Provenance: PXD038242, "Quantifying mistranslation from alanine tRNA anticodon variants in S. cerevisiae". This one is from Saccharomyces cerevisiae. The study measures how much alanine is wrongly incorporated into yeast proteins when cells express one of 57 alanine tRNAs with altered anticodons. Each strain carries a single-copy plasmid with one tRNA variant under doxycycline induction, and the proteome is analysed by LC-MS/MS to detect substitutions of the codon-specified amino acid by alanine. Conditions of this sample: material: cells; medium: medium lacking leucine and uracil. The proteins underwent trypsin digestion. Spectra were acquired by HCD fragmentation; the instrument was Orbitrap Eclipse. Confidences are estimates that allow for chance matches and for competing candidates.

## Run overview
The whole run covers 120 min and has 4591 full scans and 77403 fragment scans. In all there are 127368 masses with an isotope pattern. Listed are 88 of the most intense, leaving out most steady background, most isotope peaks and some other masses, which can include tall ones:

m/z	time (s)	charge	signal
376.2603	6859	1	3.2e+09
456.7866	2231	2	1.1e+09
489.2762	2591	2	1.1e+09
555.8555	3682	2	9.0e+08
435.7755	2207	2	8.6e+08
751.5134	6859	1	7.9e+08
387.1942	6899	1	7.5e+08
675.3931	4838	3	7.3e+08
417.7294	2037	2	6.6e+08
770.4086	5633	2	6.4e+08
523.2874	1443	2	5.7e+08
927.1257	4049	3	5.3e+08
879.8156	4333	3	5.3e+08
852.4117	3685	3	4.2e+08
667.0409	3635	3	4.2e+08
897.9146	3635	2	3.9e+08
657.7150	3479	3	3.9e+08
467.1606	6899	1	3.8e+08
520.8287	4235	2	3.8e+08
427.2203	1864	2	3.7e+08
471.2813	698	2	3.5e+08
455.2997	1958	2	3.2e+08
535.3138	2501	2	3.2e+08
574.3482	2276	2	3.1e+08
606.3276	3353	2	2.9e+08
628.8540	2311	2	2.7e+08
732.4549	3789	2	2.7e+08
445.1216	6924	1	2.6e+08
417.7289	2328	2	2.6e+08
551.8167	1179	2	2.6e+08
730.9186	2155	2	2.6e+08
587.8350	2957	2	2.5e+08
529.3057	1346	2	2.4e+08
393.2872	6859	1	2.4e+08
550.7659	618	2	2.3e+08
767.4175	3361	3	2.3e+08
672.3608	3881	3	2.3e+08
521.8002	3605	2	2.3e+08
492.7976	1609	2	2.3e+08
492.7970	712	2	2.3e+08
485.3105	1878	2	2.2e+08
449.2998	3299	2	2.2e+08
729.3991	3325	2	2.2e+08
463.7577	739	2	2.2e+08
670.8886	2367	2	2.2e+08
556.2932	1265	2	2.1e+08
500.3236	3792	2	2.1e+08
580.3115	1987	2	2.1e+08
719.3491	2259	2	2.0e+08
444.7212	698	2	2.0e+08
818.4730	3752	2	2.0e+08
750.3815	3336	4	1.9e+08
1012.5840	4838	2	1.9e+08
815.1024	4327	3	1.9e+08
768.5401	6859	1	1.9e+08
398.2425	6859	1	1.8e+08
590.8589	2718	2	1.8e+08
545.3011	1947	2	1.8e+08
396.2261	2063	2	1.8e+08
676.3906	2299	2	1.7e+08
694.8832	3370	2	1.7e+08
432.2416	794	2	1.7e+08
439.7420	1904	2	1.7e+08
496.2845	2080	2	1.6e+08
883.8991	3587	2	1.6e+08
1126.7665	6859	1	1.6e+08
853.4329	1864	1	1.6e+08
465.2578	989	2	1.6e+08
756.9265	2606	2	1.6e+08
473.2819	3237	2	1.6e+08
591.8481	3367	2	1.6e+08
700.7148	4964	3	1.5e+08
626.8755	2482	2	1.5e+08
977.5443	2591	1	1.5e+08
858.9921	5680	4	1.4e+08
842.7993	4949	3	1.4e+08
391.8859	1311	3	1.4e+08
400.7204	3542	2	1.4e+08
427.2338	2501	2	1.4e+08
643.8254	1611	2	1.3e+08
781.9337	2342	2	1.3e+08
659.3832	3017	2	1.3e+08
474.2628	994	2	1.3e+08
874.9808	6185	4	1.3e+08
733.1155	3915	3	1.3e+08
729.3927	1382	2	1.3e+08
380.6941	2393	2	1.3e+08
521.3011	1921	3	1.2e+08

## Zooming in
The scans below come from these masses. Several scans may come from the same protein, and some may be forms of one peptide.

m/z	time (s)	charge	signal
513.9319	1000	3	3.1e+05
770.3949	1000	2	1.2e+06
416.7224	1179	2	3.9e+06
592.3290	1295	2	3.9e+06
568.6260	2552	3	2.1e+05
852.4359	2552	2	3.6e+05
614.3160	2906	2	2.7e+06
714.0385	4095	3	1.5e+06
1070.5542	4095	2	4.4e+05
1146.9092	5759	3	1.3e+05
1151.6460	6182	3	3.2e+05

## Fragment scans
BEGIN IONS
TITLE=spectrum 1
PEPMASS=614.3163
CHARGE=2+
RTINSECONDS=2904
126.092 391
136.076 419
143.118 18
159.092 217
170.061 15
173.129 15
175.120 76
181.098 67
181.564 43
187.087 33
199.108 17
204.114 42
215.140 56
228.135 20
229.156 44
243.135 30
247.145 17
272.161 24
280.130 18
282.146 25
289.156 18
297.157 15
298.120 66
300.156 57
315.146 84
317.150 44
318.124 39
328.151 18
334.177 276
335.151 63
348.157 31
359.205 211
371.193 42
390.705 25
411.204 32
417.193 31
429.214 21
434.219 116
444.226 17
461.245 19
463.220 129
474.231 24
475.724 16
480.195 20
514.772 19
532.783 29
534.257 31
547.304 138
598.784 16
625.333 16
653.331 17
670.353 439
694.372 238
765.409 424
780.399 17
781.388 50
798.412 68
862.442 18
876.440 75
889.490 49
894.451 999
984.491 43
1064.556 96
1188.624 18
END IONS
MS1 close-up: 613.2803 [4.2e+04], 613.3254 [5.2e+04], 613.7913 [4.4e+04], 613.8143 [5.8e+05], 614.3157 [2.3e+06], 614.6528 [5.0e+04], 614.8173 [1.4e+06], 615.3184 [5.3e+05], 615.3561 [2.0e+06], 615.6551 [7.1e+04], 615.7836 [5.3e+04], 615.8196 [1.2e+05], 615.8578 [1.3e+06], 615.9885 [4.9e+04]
Identified fragments: 175.120: y1 | 335.151: y2 | 434.219: y3 | 547.304: y4 | 694.372: y5 | 765.409: y6 | 894.451: y7 | 1064.556: y8 | 532.783: y8++ | 334.177: b2 | 463.220: b3 | 534.257: b4 | 318.124: y2-NH3 | 417.193: y3-NH3 | 317.150: b2-NH3 | 272.161: internal K(ac)E-CO | 282.146: internal K(ac)E-H2O | 300.156: internal K(ac)E | 348.157: internal EAF | 371.193: internal K(ac)EA | 126.092: immonium K(ac)-NH3 | 136.076: immonium Y | 143.118: immonium K(ac)
Match: YK(ac)EAFIVC(cam)R (0.99)
Probable co-eluting peptide: ELWQPVDPSR (2+, m/z 613.81): 243.135: b2 | 359.205: y3 | 429.214: b3 | 474.231: y4 | 670.353: y6 | 798.412: y7 | 984.491: y8

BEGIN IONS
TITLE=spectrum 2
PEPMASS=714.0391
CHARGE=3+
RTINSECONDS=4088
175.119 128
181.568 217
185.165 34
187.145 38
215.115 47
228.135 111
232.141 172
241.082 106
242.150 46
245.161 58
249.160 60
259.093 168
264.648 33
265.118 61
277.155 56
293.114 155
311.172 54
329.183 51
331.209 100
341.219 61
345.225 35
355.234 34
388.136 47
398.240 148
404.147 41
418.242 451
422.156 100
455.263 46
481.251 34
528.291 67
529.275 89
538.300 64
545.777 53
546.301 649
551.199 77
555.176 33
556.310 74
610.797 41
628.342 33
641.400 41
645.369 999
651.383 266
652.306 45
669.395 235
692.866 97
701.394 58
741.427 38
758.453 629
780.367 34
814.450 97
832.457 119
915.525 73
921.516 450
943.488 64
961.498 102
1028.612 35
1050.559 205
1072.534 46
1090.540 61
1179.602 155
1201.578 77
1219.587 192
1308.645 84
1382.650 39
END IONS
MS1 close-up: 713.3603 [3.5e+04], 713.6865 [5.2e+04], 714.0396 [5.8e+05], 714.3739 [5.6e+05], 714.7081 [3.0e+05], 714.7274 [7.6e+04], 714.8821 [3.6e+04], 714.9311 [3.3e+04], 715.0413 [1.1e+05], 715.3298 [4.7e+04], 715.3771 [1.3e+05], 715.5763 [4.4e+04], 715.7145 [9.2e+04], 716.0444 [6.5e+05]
Identified fragments: 175.119: y1 | 232.141: y2 | 331.209: y3 | 418.242: y4 | 546.301: y5 | 645.369: y6 | 758.453: y7 | 921.516: y8 | 1050.559: y9 | 1179.602: y10 | 1308.645: y11 | 228.135: b2 | 398.240: b3 | 455.263: b4 | 556.310: b5 | 669.395: b6 | 832.457: b7 | 961.498: b8 | 481.251: b8++ | 1090.540: b9 | 545.777: b9++ | 1219.587: b10 | 1382.650: b11 | 215.115: y2-NH3 | 528.291: y5-H2O | 529.275: y5-NH3 | 264.648: y5-H2O++ | 628.342: y6-NH3 | 741.427: y7-NH3 | 538.300: b5-H2O | 651.383: b6-H2O | 814.450: b7-H2O | 943.488: b8-H2O | 1072.534: b9-H2O | 1201.578: b10-H2O | 641.400: a6 | 241.082: internal EE-H2O | 249.160: internal IY-CO | 259.093: internal EE | 265.118: internal YE-CO | 277.155: internal IY | 293.114: internal YE | 311.172: internal K(ac)GT-H2O | 329.183: internal K(ac)GT | 341.219: internal K(ac)K(ac) | 388.136: internal EEE | 404.147: internal YEE-H2O | 422.156: internal YEE | 551.199: internal YEEE
Match: GK(ac)K(ac)GTIYEEEYLVQSVGR (0.80)

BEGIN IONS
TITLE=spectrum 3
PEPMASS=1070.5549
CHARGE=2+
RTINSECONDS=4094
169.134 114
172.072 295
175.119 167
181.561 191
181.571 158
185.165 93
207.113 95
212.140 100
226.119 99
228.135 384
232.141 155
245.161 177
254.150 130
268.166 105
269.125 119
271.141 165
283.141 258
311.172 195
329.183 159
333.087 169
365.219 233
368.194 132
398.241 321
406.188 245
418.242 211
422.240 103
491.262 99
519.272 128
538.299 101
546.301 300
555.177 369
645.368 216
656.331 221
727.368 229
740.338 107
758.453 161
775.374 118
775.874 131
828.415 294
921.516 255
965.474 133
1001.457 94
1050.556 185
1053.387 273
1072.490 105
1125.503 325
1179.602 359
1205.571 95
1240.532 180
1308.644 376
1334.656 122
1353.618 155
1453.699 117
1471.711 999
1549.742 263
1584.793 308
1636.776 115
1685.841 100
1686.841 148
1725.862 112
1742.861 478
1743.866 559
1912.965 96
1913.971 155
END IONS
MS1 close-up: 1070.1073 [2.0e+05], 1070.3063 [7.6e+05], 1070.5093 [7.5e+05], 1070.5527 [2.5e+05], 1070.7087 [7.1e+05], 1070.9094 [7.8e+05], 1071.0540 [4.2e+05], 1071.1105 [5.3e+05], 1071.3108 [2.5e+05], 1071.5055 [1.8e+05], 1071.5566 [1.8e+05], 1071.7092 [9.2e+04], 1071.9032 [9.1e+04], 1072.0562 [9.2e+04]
Identified fragments: 175.119: y1 | 232.141: y2 | 418.242: y4 | 546.301: y5 | 645.368: y6 | 758.453: y7 | 921.516: y8 | 1050.556: y9 | 1179.602: y10 | 1308.644: y11 | 1471.711: y12 | 1584.793: y13 | 1685.841: y14 | 1742.861: y15 | 1912.965: y16 | 228.135: b2 | 398.241: b3 | 1453.699: y12-H2O | 538.299: b5-H2O | 311.172: internal K(ac)GT-H2O | 329.183: internal K(ac)GT | 1686.841: y14 13C | 1743.866: y15 13C | 1913.971: y16 13C
Match: GK(ac)K(ac)GTIYEEEYLVQSVGR (0.90)

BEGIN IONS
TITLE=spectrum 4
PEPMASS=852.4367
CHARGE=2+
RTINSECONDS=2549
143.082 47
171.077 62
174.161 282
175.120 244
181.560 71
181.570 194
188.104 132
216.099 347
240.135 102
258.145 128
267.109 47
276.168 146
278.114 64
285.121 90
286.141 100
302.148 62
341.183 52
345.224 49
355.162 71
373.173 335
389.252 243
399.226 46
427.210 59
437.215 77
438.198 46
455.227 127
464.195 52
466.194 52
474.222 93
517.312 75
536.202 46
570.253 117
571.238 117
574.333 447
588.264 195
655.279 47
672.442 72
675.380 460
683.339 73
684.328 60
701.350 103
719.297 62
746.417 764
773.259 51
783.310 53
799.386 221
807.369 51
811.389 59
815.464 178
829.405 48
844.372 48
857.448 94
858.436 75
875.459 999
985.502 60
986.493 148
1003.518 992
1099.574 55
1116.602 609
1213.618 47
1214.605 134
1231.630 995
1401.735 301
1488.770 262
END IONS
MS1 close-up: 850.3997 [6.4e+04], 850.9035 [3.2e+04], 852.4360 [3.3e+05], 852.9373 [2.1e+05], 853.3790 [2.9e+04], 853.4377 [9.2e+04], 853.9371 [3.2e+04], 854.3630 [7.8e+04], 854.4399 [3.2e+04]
Identified fragments: 175.120: y1 | 276.168: y2 | 389.252: y3 | 517.312: y4 | 574.333: y5 | 675.380: y6 | 746.417: y7 | 875.459: y8 | 1003.518: y9 | 1116.602: y10 | 1231.630: y11 | 1401.735: y12 | 1488.770: y13 | 216.099: b2 | 588.264: b5 | 701.350: b6 | 829.405: b7 | 857.448: y8-H2O | 858.436: y8-NH3 | 985.502: y9-H2O | 986.493: y9-NH3 | 1099.574: y10-NH3 | 1213.618: y11-H2O | 1214.605: y11-NH3 | 285.121: b3-H2O | 455.227: b4-H2O | 570.253: b5-H2O | 571.238: b5-NH3 | 683.339: b6-H2O | 684.328: b6-NH3 | 811.389: b7-H2O | 188.104: a2 | 240.135: internal SK(ac)-H2O | 258.145: internal SK(ac) | 286.141: internal K(ac)D | 355.162: internal SK(ac)D-H2O | 373.173: internal SK(ac)D | 399.226: internal K(ac)DL | 474.222: internal TSK(ac)D
Match: NTSK(ac)DLQEATGQLTR (0.99)

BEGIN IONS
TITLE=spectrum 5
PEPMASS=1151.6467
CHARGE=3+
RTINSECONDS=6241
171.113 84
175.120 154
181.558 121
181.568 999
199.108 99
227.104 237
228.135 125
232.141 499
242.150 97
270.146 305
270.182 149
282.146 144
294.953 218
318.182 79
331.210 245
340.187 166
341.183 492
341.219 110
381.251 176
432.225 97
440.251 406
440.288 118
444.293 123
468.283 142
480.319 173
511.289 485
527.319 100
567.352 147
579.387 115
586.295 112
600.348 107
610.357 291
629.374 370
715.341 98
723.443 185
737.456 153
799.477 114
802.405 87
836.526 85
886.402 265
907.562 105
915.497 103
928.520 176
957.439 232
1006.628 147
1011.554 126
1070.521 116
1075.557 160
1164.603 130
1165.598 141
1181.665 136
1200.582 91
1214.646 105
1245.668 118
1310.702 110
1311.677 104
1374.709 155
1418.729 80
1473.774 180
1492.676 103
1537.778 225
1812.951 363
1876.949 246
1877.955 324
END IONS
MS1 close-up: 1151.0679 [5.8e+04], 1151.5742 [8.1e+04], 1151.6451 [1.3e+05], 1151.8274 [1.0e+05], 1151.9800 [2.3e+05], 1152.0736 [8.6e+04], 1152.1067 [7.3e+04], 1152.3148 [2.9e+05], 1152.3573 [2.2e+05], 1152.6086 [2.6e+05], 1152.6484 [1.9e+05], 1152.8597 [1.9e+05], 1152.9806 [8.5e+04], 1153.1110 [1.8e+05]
Identified fragments: none made
Match: unassigned

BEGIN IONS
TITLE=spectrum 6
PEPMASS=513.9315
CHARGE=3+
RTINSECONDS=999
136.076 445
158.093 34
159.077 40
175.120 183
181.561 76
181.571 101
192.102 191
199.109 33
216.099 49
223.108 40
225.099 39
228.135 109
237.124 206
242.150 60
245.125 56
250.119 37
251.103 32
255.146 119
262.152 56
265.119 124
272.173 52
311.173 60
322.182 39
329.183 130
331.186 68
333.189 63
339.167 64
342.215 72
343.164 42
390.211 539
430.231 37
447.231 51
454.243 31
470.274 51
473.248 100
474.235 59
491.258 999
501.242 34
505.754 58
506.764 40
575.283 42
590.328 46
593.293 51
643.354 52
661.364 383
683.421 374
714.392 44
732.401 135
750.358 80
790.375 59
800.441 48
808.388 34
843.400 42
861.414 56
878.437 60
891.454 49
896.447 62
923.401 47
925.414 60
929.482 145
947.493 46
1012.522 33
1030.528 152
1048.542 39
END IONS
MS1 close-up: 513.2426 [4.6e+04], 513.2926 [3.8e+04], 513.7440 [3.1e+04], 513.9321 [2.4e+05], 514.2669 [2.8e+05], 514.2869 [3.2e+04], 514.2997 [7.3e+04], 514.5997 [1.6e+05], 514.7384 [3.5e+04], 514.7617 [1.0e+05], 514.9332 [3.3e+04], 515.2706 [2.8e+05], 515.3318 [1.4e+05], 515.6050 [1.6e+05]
Identified fragments: 175.120: y1 | 262.152: y2 | 333.189: y3 | 390.211: y4 | 491.258: y5 | 661.364: y6 | 331.186: y6++ | 732.401: y7 | 947.493: y10 | 1048.542: y11 | 265.119: b2 | 593.293: b5 | 808.388: b8 | 158.093: y1-NH3 | 245.125: y2-NH3 | 473.248: y5-H2O | 643.354: y6-H2O | 322.182: y6-H2O++ | 714.392: y7-H2O | 929.482: y10-H2O | 1030.528: y11-H2O | 474.235: b4-H2O | 575.283: b5-H2O | 790.375: b8-H2O | 861.414: b9-H2O | 237.124: a2 | 159.077: internal TG | 216.099: internal TGG | 228.135: internal GK(ac) | 242.150: internal AK(ac) | 311.173: internal TGK(ac)-H2O | 329.183: internal TGK(ac) | 430.231: internal TGK(ac)T | 136.076: immonium Y
Match: YTGK(ac)TGGTAK(ac)TGASR (0.90)

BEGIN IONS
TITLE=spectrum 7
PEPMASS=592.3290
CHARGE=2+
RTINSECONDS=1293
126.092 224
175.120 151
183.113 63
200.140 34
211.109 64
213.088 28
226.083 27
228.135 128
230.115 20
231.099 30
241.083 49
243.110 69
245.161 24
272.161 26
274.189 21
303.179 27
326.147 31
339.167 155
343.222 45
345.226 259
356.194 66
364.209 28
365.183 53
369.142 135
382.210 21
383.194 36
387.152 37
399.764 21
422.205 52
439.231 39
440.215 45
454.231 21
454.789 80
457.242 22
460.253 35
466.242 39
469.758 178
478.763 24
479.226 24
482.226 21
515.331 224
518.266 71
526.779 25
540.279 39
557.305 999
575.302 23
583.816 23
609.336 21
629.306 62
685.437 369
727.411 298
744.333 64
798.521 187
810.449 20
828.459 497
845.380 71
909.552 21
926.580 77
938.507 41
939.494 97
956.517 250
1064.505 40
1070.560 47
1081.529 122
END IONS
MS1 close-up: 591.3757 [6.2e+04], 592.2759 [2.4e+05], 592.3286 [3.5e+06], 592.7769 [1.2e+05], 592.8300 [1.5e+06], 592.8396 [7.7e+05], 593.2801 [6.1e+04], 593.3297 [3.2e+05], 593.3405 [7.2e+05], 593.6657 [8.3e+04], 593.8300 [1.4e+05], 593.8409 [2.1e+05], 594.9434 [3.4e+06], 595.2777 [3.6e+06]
Identified fragments: 175.120: y1 | 274.189: y2 | 345.226: y3 | 460.253: y4 | 557.305: y5 | 727.411: y6 | 364.209: y6++ | 828.459: y7 | 956.517: y8 | 478.763: y8++ | 1070.560: y9 | 228.135: b2 | 356.194: b3 | 457.242: b4 | 540.279: y5-NH3 | 810.449: y7-H2O | 938.507: y8-H2O | 939.494: y8-NH3 | 469.758: y8-H2O++ | 526.779: y9-H2O++ | 211.109: b2-NH3 | 339.167: b3-NH3 | 439.231: b4-H2O | 440.215: b4-NH3 | 609.336: b5-H2O | 200.140: a2 | 583.816: precursor-NH3++ | 213.088: internal PD | 230.115: internal QT | 243.110: internal NQ | 272.161: internal TK(ac) | 383.194: internal K(ac)PD | 454.231: internal K(ac)PDA | 126.092: immonium K(ac)-NH3
Match: LNQTK(ac)PDAVR (0.99)

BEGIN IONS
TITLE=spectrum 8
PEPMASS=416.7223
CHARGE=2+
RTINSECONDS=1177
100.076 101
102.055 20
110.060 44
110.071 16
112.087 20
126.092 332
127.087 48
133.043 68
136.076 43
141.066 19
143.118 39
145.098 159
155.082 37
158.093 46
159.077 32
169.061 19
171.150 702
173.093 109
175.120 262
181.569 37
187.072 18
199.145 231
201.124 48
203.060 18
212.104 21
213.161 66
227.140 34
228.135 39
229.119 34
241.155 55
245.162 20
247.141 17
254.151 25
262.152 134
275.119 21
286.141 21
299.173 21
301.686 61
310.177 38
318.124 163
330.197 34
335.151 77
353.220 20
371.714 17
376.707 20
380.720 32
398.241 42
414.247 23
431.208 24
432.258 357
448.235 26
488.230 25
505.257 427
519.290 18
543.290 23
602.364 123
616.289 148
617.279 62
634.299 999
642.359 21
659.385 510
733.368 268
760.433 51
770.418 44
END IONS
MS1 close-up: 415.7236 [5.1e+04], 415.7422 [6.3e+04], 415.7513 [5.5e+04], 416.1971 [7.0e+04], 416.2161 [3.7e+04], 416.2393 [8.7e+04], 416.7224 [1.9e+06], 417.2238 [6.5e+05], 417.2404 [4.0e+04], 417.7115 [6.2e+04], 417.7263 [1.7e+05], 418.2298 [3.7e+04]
Identified fragments: 175.120: y1 | 335.151: y2 | 448.235: y3 | 505.257: y4 | 634.299: y5 | 733.368: y6 | 199.145: b2 | 158.093: y1-NH3 | 318.124: y2-NH3 | 431.208: y3-NH3 | 488.230: y4-NH3 | 616.289: y5-H2O | 617.279: y5-NH3 | 310.177: b3-H2O | 171.150: a2 | 159.077: internal EG-CO | 169.061: internal EG-H2O | 187.072: internal EG | 201.124: internal VE-CO | 229.119: internal VE | 286.141: internal VEG | 102.055: immonium E | 112.087: immonium R-NH3 | 133.043: immonium C(cam)
Match: VVEGLC(cam)R (0.99)

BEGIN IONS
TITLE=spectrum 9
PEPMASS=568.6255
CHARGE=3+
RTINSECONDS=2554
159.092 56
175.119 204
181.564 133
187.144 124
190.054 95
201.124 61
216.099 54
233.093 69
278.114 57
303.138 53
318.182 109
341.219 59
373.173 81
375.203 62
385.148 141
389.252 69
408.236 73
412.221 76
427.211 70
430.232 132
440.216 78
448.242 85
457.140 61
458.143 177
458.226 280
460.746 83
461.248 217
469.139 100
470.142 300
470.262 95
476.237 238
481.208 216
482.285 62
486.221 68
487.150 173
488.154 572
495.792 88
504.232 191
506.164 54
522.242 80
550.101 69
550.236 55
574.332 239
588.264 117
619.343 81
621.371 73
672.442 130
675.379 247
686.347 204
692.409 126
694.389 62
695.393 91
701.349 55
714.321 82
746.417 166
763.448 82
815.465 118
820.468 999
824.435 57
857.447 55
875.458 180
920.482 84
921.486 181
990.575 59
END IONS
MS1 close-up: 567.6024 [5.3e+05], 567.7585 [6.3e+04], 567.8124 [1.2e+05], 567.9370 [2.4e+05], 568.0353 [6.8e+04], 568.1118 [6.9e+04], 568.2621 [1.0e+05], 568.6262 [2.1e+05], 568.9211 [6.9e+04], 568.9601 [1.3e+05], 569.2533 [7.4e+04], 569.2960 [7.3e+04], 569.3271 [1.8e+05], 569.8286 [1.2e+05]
The same neutral mass as scan 4, in a different charge state and at about the same time. The peaks in common include scan 4's b5, b6, y1, y3, y5, y6, y7 and y8.
Identified fragments: 175.119: y1 | 389.252: y3 | 574.332: y5 | 675.379: y6 | 746.417: y7 | 875.458: y8 | 216.099: b2 | 588.264: b5 | 701.349: b6 | 857.447: y8-H2O
Match: NTSK(ac)DLQEATGQLTR (0.99)

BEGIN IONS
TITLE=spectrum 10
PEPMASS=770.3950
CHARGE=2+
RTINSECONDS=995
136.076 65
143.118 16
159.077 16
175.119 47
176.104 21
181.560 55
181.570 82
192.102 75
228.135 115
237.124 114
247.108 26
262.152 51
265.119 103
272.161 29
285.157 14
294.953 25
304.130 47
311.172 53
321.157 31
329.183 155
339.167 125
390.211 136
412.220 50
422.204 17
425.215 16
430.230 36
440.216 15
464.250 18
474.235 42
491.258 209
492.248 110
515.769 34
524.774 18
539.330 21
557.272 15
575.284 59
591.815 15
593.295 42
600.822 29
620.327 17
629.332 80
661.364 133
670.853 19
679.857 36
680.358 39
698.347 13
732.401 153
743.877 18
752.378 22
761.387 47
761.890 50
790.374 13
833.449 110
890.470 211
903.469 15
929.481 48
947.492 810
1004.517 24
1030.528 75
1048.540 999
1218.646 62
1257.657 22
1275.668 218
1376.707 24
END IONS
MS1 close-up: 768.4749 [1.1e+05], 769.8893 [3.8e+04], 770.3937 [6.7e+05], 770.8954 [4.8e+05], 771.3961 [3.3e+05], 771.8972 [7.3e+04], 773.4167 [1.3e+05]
Same neutral mass as scan 6, in a different charge state and at about the same time. Shared peaks include that scan's y1, y2, y4, y5, y6, y7, y10 and y11.
Identified fragments: 175.119: y1 | 262.152: y2 | 390.211: y4 | 491.258: y5 | 661.364: y6 | 732.401: y7 | 833.449: y8 | 890.470: y9 | 947.492: y10 | 1048.540: y11 | 524.774: y11++ | 1218.646: y12 | 1275.668: y13 | 1376.707: y14 | 265.119: b2 | 492.248: b4 | 593.295: b5 | 440.216: b9++ | 929.481: y10-H2O | 1030.528: y11-H2O | 515.769: y11-H2O++ | 600.822: y12-H2O++ | 1257.657: y13-H2O | 629.332: y13-H2O++ | 679.857: y14-H2O++ | 247.108: b2-H2O | 304.130: b3-H2O | 474.235: b4-H2O | 575.284: b5-H2O | 790.374: b8-H2O | 237.124: a2 | 464.250: a4 | 761.387: precursor-H2O++ | 159.077: internal TG | 228.135: internal GK(ac) | 272.161: internal K(ac)T | 311.172: internal TGK(ac)-H2O | 329.183: internal TGK(ac) | 430.230: internal TGK(ac)T | 136.076: immonium Y | 143.118: immonium K(ac) | 680.358: y14-H2O++ 13C | 761.890: precursor-H2O++ 13C
Match: YTGK(ac)TGGTAK(ac)TGASR (0.90)

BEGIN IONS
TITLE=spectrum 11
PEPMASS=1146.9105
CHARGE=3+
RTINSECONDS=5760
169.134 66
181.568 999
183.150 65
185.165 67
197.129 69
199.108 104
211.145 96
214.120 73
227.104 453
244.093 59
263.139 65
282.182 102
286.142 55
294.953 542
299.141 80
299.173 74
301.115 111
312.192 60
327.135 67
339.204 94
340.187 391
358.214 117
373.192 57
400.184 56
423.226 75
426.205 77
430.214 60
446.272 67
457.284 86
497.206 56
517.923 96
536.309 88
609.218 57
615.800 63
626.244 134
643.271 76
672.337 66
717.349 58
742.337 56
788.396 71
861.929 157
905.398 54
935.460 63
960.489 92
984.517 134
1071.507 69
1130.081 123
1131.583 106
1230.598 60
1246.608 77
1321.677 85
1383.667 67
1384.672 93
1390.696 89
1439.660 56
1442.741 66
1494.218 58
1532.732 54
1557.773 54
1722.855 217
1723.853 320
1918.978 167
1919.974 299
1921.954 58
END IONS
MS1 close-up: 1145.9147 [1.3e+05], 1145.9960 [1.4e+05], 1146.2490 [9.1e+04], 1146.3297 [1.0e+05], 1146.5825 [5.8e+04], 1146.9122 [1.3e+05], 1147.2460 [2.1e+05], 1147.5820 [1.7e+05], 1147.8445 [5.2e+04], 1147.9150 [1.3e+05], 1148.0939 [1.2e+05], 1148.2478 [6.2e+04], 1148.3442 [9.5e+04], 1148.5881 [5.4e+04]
Identified fragments: 717.349: y6 | 984.517: y8 | 1131.583: y9 | 1246.608: y10 | 1383.667: y11 | 1722.855: y14 | 861.929: y14++ | 1918.978: y16 | 214.120: b2 | 643.271: b6 | 742.337: b7 | 905.398: b8 | 497.206: b5-NH3 | 626.244: b6-NH3 | 1384.672: y11 13C | 1723.853: y14 13C | 1919.974: y16 13C
Match: VNENGEVYYIPEIPVPEIHDFPK(ac)SHIVDF (0.90)

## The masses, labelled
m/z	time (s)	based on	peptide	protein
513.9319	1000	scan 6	YTGK(ac)TGGTAK(ac)TGASR	IKI3
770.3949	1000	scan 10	YTGK(ac)TGGTAK(ac)TGASR	IKI3
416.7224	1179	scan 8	VVEGLC(cam)R	IKI3
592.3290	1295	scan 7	LNQTK(ac)PDAVR	IKI3
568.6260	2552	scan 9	NTSK(ac)DLQEATGQLTR	MDL2
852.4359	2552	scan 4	NTSK(ac)DLQEATGQLTR	MDL2
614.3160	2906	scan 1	YK(ac)EAFIVC(cam)R	IKI3
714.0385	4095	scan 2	GK(ac)K(ac)GTIYEEEYLVQSVGR (uncertain)	IKI3, if the peptide is right
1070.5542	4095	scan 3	GK(ac)K(ac)GTIYEEEYLVQSVGR	IKI3
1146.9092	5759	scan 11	VNENGEVYYIPEIPVPEIHDFPK(ac)SHIVDF	IKI3
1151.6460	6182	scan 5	unassigned	-

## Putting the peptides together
- Scans 1, 3, 6, 7, 8, 10 and 11: 6 peptides of Elongator complex protein 1 (IKI3, Q06706). These scans cover residues 758-766, 1214-1228, 1244-1261, 1266-1282 and 1321-1349 of its 1349 residues. Scan 2 may belong here too.